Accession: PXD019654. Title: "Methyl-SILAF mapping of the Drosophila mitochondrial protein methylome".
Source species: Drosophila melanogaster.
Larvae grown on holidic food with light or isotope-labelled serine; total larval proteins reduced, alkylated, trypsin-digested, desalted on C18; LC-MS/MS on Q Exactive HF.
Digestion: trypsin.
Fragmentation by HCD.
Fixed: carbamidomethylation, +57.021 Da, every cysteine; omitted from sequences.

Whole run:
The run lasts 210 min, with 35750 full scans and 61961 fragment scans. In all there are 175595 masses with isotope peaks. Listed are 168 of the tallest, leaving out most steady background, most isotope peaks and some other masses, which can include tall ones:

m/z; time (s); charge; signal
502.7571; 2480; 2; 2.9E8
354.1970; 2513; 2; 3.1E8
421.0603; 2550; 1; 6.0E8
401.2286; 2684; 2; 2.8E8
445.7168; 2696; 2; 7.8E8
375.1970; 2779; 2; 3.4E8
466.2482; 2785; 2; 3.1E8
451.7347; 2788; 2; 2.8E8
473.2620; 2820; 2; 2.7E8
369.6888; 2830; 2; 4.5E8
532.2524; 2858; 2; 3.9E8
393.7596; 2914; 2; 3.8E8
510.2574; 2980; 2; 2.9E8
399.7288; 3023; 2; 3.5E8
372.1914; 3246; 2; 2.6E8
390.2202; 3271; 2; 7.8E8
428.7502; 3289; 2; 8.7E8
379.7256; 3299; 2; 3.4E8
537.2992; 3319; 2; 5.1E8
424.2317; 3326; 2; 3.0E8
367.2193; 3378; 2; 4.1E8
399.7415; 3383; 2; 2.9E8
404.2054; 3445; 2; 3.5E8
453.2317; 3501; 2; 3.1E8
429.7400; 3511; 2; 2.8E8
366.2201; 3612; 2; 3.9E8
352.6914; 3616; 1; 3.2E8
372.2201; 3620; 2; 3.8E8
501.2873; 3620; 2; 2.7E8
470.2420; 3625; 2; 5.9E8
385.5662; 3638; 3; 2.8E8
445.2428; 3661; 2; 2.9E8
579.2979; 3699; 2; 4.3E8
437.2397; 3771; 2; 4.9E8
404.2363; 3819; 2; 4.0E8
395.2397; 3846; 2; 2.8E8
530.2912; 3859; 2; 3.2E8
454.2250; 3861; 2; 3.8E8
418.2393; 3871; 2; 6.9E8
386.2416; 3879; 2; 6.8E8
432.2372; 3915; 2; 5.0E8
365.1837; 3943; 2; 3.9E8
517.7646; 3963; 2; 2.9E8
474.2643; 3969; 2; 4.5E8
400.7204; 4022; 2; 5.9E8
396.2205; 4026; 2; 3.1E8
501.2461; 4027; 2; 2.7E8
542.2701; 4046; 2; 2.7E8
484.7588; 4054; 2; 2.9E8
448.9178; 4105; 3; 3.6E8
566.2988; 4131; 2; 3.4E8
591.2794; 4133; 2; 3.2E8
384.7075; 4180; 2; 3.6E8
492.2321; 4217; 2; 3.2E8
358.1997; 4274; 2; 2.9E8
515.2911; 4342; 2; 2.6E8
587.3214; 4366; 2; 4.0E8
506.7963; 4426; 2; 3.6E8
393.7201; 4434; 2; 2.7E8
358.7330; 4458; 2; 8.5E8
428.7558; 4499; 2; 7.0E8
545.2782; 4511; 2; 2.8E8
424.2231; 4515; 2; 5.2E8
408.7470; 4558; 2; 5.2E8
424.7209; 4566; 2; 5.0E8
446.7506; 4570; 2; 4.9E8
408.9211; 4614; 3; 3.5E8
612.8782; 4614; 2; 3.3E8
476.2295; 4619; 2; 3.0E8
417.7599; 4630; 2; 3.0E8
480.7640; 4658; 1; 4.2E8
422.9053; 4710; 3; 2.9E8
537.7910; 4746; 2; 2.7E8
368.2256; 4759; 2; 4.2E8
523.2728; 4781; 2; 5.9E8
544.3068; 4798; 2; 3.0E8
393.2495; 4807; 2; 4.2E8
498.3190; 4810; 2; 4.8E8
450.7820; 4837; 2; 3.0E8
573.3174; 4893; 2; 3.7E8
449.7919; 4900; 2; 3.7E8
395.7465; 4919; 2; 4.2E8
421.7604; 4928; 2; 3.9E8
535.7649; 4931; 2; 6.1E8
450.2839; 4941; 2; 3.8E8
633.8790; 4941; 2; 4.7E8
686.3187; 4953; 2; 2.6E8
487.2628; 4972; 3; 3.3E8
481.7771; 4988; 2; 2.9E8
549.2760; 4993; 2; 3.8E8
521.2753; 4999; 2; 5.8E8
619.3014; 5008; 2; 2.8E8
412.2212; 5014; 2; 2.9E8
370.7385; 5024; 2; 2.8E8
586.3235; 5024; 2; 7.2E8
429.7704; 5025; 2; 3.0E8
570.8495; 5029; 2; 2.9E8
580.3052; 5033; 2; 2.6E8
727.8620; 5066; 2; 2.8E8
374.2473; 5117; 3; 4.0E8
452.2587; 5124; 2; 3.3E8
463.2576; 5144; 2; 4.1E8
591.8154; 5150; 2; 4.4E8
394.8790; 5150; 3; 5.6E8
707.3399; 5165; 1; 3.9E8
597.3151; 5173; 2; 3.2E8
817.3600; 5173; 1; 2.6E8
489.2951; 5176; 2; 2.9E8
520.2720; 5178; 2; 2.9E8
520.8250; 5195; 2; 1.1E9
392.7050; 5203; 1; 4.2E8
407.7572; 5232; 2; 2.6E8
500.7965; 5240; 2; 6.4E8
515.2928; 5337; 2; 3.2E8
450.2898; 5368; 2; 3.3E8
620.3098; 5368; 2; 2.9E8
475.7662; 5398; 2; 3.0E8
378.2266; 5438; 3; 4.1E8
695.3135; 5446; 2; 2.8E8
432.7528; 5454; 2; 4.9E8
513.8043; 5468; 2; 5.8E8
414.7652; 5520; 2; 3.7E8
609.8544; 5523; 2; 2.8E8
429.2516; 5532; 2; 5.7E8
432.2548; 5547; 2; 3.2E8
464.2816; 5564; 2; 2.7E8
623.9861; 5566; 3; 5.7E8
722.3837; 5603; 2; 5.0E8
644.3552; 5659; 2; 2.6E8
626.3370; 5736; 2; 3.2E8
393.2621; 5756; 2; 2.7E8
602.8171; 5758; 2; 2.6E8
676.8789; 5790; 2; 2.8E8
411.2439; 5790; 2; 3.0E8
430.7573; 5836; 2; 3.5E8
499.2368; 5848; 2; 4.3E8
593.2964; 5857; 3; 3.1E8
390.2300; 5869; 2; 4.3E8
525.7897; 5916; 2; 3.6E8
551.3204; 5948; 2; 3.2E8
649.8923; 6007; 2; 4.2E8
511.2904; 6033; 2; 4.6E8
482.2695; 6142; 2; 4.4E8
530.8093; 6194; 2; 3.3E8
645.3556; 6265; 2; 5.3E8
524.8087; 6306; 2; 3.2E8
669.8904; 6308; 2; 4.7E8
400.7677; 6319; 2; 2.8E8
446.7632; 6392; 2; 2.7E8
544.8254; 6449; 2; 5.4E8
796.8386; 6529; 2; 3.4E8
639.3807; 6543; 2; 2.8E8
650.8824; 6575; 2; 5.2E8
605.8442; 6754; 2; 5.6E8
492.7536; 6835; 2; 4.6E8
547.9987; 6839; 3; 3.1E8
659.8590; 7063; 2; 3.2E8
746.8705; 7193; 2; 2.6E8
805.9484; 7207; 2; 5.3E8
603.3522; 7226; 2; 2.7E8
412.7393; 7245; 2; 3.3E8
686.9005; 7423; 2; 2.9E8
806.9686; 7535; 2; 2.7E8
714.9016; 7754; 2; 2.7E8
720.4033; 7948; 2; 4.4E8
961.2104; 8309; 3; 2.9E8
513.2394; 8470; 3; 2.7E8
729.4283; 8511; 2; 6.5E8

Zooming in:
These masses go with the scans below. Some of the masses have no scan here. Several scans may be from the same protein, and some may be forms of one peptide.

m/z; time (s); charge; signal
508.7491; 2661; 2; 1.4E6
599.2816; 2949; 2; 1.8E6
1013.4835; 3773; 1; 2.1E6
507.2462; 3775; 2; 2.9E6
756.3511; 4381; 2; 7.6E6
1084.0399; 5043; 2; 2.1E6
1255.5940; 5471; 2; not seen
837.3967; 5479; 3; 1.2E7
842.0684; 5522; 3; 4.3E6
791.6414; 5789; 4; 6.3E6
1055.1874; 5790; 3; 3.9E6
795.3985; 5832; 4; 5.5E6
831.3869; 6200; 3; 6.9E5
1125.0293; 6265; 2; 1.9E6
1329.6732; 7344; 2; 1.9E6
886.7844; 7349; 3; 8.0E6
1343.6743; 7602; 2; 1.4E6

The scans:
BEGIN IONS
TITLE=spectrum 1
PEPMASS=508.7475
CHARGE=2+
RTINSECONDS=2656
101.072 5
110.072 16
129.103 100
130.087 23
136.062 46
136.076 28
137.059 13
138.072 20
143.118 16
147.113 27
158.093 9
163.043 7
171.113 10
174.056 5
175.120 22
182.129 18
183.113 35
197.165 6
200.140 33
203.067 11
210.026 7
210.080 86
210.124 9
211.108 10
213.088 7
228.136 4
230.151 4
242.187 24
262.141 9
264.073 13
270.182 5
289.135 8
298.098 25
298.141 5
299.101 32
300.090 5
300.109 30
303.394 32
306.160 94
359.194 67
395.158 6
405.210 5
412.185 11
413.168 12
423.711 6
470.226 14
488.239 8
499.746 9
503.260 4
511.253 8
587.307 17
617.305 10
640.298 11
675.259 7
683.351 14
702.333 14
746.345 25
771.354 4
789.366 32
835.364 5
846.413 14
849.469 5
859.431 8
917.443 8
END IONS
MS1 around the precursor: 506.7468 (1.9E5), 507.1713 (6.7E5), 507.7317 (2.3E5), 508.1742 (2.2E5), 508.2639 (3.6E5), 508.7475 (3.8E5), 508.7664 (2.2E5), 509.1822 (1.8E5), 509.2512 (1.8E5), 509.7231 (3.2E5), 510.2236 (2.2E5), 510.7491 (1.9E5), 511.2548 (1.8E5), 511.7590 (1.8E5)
Fragment annotation: 147.113 y1 | 262.141 y2 | 359.194 y3 | 488.239 y4 | 587.307 y5 | 702.333 y6 | 789.366 y7 | 228.136 b2 | 129.103 y1-H2O | 130.087 y1-NH3 | 470.226 y4-H2O | 771.354 y7-H2O | 210.124 b2-H2O | 211.108 b2-NH3 | 298.141 b3-NH3 | 412.185 b4-H2O | 413.168 b4-NH3 | 511.253 b5-H2O | 640.298 b6-H2O | 101.072 a1 | 200.140 a2 | 499.746 p-H2O^2
Peptide call: QVSDVEPDK
Chance of being right: 0.90
Not ruled out: none
Source protein: a variant or close relative of Larval cuticle protein 65Ab1 (Lcp65Ab1, C0HL62)

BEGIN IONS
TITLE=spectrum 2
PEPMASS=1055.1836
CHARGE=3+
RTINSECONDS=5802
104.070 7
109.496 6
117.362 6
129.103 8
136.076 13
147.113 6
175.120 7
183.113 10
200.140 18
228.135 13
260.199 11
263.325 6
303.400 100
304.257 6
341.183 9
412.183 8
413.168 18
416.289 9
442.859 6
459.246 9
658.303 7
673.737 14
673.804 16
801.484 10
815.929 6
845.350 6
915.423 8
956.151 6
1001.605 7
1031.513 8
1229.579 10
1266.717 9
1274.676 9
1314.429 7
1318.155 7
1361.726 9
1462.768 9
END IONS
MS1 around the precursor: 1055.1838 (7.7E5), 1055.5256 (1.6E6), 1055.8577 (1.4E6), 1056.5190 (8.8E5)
Fragment annotation: 147.113 y1 | 260.199 y2 | 416.289 y4 | 801.484 y7 | 1001.605 y9 | 1274.676 y12 | 1361.726 y13 | 1462.768 y14 | 1318.155 y24^2 | 228.135 b2 | 658.303 b6 | 129.103 y1-H2O | 412.183 b4-H2O | 413.168 b4-NH3 | 200.140 a2 | 341.183 internal PDK
Peptide call: QVSDVEPDKWSSDVETSDGTSIKQEGVLK
Chance of being right: 0.90
Not ruled out: none
Source protein: a variant or close relative of Larval cuticle protein 65Ab1 (Lcp65Ab1, C0HL62)

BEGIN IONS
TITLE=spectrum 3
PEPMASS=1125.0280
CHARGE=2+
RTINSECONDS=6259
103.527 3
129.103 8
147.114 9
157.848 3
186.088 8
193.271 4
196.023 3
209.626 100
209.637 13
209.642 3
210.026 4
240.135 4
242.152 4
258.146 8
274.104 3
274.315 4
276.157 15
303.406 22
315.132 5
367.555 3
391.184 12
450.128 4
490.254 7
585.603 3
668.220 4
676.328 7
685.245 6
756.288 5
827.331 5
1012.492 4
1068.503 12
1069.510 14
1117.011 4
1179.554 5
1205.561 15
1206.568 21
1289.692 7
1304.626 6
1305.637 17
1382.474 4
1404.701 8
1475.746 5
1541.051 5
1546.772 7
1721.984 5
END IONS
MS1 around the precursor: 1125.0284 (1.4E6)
Fragment annotation: 147.114 y1 | 276.157 y2 | 391.184 y3 | 490.254 y4 | 676.328 y5 | 1068.503 y9 | 1205.561 y10 | 1304.626 y11 | 186.088 b2 | 1179.554 b12 | 129.103 y1-H2O | 258.146 y2-H2O | 685.245 b7-NH3 | 756.288 b8-NH3 | 242.152 internal AAV | 274.104 internal GTD | 315.132 internal NEA | 1069.510 y9 iso1 | 1206.568 y10 iso1 | 1305.637 y11 iso1
Peptide call: NAGTDNEAAVVHGSFTWVDEK via the M+2 peak
Chance of being right: 0.90
Not ruled out: none
Source protein: Larval cuticle protein 65Ab1 (Lcp65Ab1, C0HL62)

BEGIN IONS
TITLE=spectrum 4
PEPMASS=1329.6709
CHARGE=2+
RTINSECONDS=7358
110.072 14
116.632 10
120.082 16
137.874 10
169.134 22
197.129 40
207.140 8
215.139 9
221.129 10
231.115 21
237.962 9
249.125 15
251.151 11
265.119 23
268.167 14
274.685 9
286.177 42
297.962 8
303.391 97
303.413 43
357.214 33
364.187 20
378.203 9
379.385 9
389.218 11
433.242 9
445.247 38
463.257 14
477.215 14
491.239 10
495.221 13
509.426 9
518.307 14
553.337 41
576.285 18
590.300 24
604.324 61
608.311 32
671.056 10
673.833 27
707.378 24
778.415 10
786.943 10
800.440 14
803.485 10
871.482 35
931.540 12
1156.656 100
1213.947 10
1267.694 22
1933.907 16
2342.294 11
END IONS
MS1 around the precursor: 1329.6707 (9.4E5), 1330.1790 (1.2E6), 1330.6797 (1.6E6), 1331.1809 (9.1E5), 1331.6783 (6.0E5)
Fragment annotation: 286.177 y3 | 357.214 y4 | 553.337 y6 | 803.485 y8 | 931.540 y10 | 1156.656 y12 | 249.125 b2 | 463.257 b4 | 268.167 y3-H2O | 1267.694 y13-NH3 | 231.115 b2-H2O | 445.247 b4-H2O | 608.311 b5-H2O | 707.378 b6-H2O | 778.415 b7-H2O | 221.129 a2 | 169.134 internal PV-CO | 197.129 internal PV | 215.139 internal TI | 251.151 internal HL | 265.119 internal TY | 364.187 internal TYV | 378.203 internal ITY | 491.239 internal PQGAH | 604.324 internal PQGAHL | 110.072 immonium H | 120.082 immonium F
Peptide call: FTITYVADENGYQPQGAHLPVAPVA
Chance of being right: 0.90
Not ruled out: none
Source protein: Larval cuticle protein 65Ab1 (Lcp65Ab1, C0HL62)

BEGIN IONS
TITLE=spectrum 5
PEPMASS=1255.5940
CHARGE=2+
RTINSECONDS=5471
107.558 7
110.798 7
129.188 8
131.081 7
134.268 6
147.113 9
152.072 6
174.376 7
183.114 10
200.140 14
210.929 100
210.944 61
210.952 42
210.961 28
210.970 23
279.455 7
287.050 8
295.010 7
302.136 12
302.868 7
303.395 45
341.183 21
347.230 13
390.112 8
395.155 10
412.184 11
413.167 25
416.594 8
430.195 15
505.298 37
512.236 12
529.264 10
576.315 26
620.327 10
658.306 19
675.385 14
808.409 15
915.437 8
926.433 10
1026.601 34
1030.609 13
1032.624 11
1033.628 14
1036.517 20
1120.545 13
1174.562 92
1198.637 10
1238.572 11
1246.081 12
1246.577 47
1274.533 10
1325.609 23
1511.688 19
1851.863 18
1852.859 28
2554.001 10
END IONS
Fragment annotation: 147.113 y1 | 347.230 y3 | 505.298 y5 | 620.327 y6 | 808.409 y8 | 1036.517 y10 | 1238.572 y12 | 1325.609 y13 | 1511.688 y14 | 1851.863 y17 | 926.433 y17^2 | 430.195 b4 | 529.264 b5 | 658.306 b6 | 412.184 b4-H2O | 413.167 b4-NH3 | 512.236 b5-NH3 | 200.140 a2 | 1246.081 p-H2O^2 | 1246.577 p-NH3^2 | 302.136 internal VSD | 341.183 internal PDK | 1852.859 y17 iso1
Peptide call: QVSDVEPDKWSSDVETSDGTSIK via the M+1 peak
Chance of being right: 0.99
Not ruled out: none
Source protein: a variant or close relative of Larval cuticle protein 65Ab1 (Lcp65Ab1, C0HL62)

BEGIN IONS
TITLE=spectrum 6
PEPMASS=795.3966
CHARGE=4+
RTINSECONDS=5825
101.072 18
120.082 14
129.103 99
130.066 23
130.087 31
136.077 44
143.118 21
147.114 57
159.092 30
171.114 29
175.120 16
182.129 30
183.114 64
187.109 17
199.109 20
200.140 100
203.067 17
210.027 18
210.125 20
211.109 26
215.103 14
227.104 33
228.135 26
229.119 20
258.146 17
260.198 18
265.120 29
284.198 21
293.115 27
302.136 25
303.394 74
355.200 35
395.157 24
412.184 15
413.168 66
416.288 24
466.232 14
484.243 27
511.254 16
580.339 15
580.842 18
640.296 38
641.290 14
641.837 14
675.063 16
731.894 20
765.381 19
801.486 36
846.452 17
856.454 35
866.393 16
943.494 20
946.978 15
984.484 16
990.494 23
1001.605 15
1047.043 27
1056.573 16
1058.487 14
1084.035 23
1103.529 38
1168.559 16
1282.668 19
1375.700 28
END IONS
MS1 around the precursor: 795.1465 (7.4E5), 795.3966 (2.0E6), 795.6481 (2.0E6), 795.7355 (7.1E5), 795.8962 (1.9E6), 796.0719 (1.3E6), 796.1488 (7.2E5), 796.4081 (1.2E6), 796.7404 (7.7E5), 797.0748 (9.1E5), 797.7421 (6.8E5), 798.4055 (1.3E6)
Fragment annotation: 147.114 y1 | 260.198 y2 | 416.288 y4 | 801.486 y7 | 1001.605 y9 | 580.339 y11^2 | 731.894 y14^2 | 946.978 y18^2 | 990.494 y19^2 | 228.135 b2 | 129.103 y1-H2O | 130.087 y1-NH3 | 210.125 b2-H2O | 211.109 b2-NH3 | 412.184 b4-H2O | 413.168 b4-NH3 | 511.254 b5-H2O | 640.296 b6-H2O | 866.393 b8-H2O | 101.072 a1 | 200.140 a2 | 302.136 internal VSD | 355.200 internal PEK | 484.243 internal EPEK | 159.092 immonium W | 580.842 y11^2 iso1
Peptide call: QVSDVEPEKWSSDVETSDGTSIKQEGVLK via the M+1 peak
Chance of being right: 0.90
Not ruled out: none
Source protein: Larval cuticle protein 65Ab1 (Lcp65Ab1, C0HL62)

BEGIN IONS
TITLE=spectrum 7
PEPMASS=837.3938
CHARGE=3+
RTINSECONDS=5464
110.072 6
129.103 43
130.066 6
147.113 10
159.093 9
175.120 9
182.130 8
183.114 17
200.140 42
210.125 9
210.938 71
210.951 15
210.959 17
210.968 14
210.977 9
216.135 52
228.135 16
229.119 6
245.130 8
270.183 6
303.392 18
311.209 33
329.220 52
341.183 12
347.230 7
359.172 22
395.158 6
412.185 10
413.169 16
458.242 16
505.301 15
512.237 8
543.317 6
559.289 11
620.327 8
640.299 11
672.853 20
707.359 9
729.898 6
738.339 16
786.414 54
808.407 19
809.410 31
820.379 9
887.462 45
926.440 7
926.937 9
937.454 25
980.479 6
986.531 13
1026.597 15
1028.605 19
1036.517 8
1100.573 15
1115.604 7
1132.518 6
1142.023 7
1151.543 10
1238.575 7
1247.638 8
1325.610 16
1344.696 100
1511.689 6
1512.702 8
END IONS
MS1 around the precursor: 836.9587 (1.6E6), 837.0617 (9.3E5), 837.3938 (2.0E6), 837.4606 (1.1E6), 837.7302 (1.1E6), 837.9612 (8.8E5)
Fragment annotation: 147.113 y1 | 347.230 y3 | 505.301 y5 | 620.327 y6 | 707.359 y7 | 808.407 y8 | 937.454 y9 | 1036.517 y10 | 1151.543 y11 | 1238.575 y12 | 1325.610 y13 | 1511.689 y14 | 926.440 y17^2 | 228.135 b2 | 129.103 y1-H2O | 329.220 y3-H2O | 1132.518 y21-H2O^2 | 210.125 b2-H2O | 412.185 b4-H2O | 413.169 b4-NH3 | 512.237 b5-NH3 | 640.299 b6-H2O | 738.339 b7-NH3 | 980.479 b9-H2O | 200.140 a2 | 341.183 internal PDK | 159.093 immonium W | 809.410 y8 iso1 | 926.937 y17^2 iso1 | 1512.702 y14 iso1
Peptide call: QVSDVEPDKWSSDVETSDGTSIK via the M+1 peak
Chance of being right: 0.99
Not ruled out: none
Source protein: a variant or close relative of Larval cuticle protein 65Ab1 (Lcp65Ab1, C0HL62)

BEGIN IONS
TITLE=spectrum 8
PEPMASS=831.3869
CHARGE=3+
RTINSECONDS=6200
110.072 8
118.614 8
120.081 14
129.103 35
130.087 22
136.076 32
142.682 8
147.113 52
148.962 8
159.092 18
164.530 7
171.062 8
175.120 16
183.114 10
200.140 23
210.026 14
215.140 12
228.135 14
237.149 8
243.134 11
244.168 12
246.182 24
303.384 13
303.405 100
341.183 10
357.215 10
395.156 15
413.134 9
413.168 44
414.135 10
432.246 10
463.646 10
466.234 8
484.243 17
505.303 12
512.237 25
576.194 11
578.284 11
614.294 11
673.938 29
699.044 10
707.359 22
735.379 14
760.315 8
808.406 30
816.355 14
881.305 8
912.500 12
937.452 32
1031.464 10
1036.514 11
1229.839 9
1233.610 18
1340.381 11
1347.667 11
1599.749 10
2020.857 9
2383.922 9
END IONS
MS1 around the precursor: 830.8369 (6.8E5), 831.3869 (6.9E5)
Fragment annotation: 147.113 y1 | 505.303 y5 | 707.359 y7 | 808.406 y8 | 937.452 y9 | 1036.514 y10 | 413.168 b4 | 512.237 b5 | 129.103 y1-H2O | 130.087 y1-NH3 | 395.156 b4-H2O | 183.114 a2 | 484.243 a5 | 341.183 internal PDK | 614.294 internal PDKWS | 159.092 immonium W
Peptide call: (pyro)-QVSDVEPDKWSSDVETSDGTSIK
Chance of being right: 0.90
Not ruled out: none
Source protein: a variant or close relative of Larval cuticle protein 65Ab1 (Lcp65Ab1, C0HL62)

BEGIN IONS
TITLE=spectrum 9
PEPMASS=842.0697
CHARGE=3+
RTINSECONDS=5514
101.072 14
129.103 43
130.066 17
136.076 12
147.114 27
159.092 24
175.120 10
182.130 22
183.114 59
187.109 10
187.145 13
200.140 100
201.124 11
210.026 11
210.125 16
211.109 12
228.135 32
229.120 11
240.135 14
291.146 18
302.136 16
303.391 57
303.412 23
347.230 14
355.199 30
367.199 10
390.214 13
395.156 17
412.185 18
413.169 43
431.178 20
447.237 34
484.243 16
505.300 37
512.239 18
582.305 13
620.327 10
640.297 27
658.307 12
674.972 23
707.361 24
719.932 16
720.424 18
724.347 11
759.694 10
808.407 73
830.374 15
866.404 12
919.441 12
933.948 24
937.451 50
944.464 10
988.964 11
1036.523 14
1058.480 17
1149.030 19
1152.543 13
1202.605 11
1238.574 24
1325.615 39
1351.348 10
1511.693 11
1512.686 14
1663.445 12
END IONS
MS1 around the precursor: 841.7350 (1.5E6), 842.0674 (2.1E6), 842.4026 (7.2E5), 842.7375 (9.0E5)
Fragment annotation: 147.114 y1 | 347.230 y3 | 505.300 y5 | 620.327 y6 | 707.361 y7 | 808.407 y8 | 937.451 y9 | 1036.523 y10 | 1238.574 y12 | 1325.615 y13 | 1511.693 y14 | 228.135 b2 | 658.307 b6 | 129.103 y1-H2O | 919.441 y9-H2O | 988.964 y18-H2O^2 | 210.125 b2-H2O | 211.109 b2-NH3 | 412.185 b4-H2O | 413.169 b4-NH3 | 512.239 b5-NH3 | 640.297 b6-H2O | 101.072 a1 | 200.140 a2 | 183.114 internal SI-H2O | 187.109 internal VS | 201.124 internal SI | 229.120 internal VE | 302.136 internal VSD | 355.199 internal PEK | 431.178 internal SDVE | 484.243 internal EPEK | 159.092 immonium W | 1512.686 y14 iso1
Peptide call: QVSDVEPEKWSSDVETSDGTSIK via the M+1 peak
Chance of being right: 0.99
Not ruled out: none
Source protein: Larval cuticle protein 65Ab1 (Lcp65Ab1, C0HL62)

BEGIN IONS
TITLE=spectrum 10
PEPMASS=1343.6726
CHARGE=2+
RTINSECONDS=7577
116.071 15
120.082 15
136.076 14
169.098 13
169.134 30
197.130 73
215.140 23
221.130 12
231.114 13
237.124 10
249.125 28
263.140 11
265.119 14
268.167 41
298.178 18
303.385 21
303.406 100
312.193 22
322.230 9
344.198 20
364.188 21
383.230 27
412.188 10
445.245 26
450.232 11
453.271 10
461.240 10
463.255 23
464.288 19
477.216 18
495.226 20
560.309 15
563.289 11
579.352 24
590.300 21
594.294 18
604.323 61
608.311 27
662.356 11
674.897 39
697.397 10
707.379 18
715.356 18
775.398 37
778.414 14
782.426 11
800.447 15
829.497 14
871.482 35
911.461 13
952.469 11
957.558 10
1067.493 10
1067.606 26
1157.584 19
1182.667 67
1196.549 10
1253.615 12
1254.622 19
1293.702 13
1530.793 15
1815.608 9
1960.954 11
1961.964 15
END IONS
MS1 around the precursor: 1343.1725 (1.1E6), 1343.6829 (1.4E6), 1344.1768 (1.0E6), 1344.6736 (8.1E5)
Fragment annotation: 116.071 y1 | 215.140 y2 | 312.193 y3 | 383.230 y4 | 579.352 y6 | 829.497 y8 | 957.558 y10 | 1182.667 y12 | 1960.954 y19 | 249.125 b2 | 463.255 b4 | 911.461 b8 | 197.130 y2-H2O | 1293.702 y13-NH3 | 231.114 b2-H2O | 344.198 b3-H2O | 445.245 b4-H2O | 608.311 b5-H2O | 707.379 b6-H2O | 778.414 b7-H2O | 221.130 a2 | 268.167 internal PVA | 364.188 internal TYV | 464.288 internal PVAPV | 604.323 internal PQGAHL | 120.082 immonium F | 136.076 immonium Y | 1961.964 y19 iso1
Peptide call: FTITYVADEN(deam)GYQPQGAHLPVAPVP via the M+1 peak
Chance of being right: 0.90
Not ruled out: none
Source protein: a variant or close relative of Larval cuticle protein 65Ab1 (Lcp65Ab1, C0HL62)

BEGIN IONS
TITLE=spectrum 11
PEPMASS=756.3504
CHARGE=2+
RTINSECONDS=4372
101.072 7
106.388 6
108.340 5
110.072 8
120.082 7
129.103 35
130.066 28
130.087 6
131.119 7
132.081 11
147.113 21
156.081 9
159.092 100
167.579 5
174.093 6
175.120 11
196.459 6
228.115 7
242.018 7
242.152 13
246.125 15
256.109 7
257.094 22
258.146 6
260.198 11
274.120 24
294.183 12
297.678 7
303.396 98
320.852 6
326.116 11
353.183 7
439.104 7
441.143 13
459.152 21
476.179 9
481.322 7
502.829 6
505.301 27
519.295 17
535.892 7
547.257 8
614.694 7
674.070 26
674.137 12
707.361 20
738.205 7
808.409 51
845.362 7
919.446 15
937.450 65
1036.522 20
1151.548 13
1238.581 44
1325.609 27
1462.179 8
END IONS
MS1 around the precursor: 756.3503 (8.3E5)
Against scan 8, the neutral mass is about 980.45 Da lighter. Shared peaks include scan 8's y1, y5, y7, y8, y9 and y10.
Fragment annotation: 147.113 y1 | 260.198 y2 | 505.301 y5 | 707.361 y7 | 808.409 y8 | 937.450 y9 | 1036.522 y10 | 1151.548 y11 | 1238.581 y12 | 1325.609 y13 | 274.120 b2 | 476.179 b4 | 129.103 y1-H2O | 130.087 y1-NH3 | 919.446 y9-H2O | 256.109 b2-H2O | 246.125 a2 | 159.092 immonium W
Peptide call: WSSDVETSDGTSIK
Chance of being right: 0.99
Not ruled out: none
Source protein: Larval cuticle protein 65Ab1 (Lcp65Ab1, C0HL62)

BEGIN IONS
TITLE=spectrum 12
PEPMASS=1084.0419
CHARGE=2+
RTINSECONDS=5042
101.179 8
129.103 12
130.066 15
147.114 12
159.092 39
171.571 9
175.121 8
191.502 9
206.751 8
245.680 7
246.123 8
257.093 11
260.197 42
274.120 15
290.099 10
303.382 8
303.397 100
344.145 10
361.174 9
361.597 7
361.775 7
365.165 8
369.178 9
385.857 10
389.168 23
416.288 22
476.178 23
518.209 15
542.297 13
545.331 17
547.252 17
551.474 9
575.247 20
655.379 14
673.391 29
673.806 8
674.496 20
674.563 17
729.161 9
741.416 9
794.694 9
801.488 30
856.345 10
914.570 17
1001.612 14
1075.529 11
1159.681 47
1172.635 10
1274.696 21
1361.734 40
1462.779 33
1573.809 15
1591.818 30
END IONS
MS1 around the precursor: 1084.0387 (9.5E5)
Fragment annotation: 147.114 y1 | 260.197 y2 | 416.288 y4 | 545.331 y5 | 673.391 y6 | 801.488 y7 | 914.570 y8 | 1159.681 y11 | 1274.696 y12 | 1361.734 y13 | 1462.779 y14 | 1591.818 y15 | 274.120 b2 | 476.178 b4 | 575.247 b5 | 129.103 y1-H2O | 655.379 y6-H2O | 1573.809 y15-H2O | 246.123 a2 | 547.252 a5 | 290.099 internal SSD | 344.145 internal DVE | 389.168 internal SSDV | 159.092 immonium W
Peptide call: WSSDVETSDGTSIKQEGVLK via the M+1 peak
Chance of being right: 0.99
Not ruled out: none
Source protein: Larval cuticle protein 65Ab1 (Lcp65Ab1, C0HL62)

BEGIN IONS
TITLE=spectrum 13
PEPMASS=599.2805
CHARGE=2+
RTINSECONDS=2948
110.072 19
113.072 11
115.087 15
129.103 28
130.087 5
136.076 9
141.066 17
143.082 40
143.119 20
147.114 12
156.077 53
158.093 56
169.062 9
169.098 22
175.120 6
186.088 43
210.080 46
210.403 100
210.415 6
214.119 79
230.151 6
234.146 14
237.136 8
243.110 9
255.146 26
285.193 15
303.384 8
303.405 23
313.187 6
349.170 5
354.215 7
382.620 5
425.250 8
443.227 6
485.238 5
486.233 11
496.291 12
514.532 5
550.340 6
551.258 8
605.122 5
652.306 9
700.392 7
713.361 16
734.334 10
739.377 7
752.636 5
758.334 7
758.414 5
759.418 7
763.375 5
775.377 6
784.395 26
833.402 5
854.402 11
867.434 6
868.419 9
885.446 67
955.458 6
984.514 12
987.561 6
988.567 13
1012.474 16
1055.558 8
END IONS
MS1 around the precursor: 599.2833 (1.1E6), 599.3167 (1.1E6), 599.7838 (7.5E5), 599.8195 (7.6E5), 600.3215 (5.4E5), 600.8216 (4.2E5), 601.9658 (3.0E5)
Fragment annotation: 156.077 y1 | 255.146 y2 | 354.215 y3 | 425.250 y4 | 496.291 y5 | 739.377 y7 | 854.402 y8 | 955.458 y9 | 1012.474 y10 | 186.088 b2 | 243.110 b3 | 237.136 y2-H2O | 169.062 b2-NH3 | 158.093 a2 | 110.072 immonium H
Peptide call: NAGTDNEAAVVH
Chance of being right: 0.99
Not ruled out: none
Source protein: Larval cuticle protein 65Ab1 (Lcp65Ab1, C0HL62)

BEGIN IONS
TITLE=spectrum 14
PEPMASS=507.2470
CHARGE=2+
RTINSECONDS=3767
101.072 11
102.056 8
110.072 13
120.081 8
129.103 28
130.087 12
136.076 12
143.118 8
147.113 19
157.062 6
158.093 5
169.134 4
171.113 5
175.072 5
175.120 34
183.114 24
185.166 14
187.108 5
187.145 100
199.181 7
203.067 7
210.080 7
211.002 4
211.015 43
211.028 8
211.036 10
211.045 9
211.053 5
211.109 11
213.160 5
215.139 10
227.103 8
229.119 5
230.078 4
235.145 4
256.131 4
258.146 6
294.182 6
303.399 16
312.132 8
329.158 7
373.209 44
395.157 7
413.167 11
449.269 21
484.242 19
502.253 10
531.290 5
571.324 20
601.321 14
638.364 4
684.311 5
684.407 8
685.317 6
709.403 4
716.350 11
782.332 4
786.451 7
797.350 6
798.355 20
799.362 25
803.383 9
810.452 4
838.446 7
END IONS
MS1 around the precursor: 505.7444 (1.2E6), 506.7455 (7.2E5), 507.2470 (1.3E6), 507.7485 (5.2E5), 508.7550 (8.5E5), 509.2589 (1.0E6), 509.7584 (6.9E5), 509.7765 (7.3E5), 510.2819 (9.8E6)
Fragment annotation: 147.113 y1 | 373.209 y3 | 502.253 y4 | 601.321 y5 | 716.350 y6 | 803.383 y7 | 211.109 b2 | 413.167 b4 | 129.103 y1-H2O | 130.087 y1-NH3 | 258.146 y2-H2O | 484.242 y4-H2O | 395.157 b4-H2O | 183.114 a2 | 101.072 immonium Q | 102.056 immonium E
Peptide call: (pyro)-QVSDVEPEK
Chance of being right: 0.99
Not ruled out: none
Source protein: Larval cuticle protein 65Ab1 (Lcp65Ab1, C0HL62)

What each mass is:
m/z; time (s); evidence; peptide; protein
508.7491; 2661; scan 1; QVSDVEPDK; a variant or close relative of Lcp65Ab1
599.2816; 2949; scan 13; NAGTDNEAAVVH; Lcp65Ab1
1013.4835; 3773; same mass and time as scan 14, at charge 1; (pyro)-QVSDVEPEK; Lcp65Ab1
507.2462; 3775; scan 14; (pyro)-QVSDVEPEK; Lcp65Ab1
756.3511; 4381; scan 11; WSSDVETSDGTSIK; Lcp65Ab1
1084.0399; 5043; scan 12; WSSDVETSDGTSIKQEGVLK via the M+1 peak; Lcp65Ab1
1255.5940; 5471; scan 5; QVSDVEPDKWSSDVETSDGTSIK via the M+1 peak; a variant or close relative of Lcp65Ab1
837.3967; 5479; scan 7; QVSDVEPDKWSSDVETSDGTSIK via the M+1 peak; a variant or close relative of Lcp65Ab1
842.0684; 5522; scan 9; QVSDVEPEKWSSDVETSDGTSIK via the M+1 peak; Lcp65Ab1
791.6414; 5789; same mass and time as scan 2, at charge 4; QVSDVEPDKWSSDVETSDGTSIKQEGVLK; a variant or close relative of Lcp65Ab1
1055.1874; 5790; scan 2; QVSDVEPDKWSSDVETSDGTSIKQEGVLK; a variant or close relative of Lcp65Ab1
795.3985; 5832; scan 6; QVSDVEPEKWSSDVETSDGTSIKQEGVLK via the M+1 peak; Lcp65Ab1
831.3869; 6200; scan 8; (pyro)-QVSDVEPDKWSSDVETSDGTSIK; a variant or close relative of Lcp65Ab1
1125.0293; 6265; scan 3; NAGTDNEAAVVHGSFTWVDEK via the M+2 peak; Lcp65Ab1
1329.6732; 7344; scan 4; FTITYVADENGYQPQGAHLPVAPVA; Lcp65Ab1
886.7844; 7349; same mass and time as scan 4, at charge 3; FTITYVADENGYQPQGAHLPVAPVA; Lcp65Ab1
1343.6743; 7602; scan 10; FTITYVADEN(deam)GYQPQGAHLPVAPVP via the M+1 peak; a variant or close relative of Lcp65Ab1

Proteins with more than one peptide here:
- Scans 1, 2, 3, 4, 5, 6, 7, 8, 9, 10, 11, 12, 13 and 14: 12 peptides of Larval cuticle protein 65Ab1 (Lcp65Ab1, C0HL62) or of its close relatives.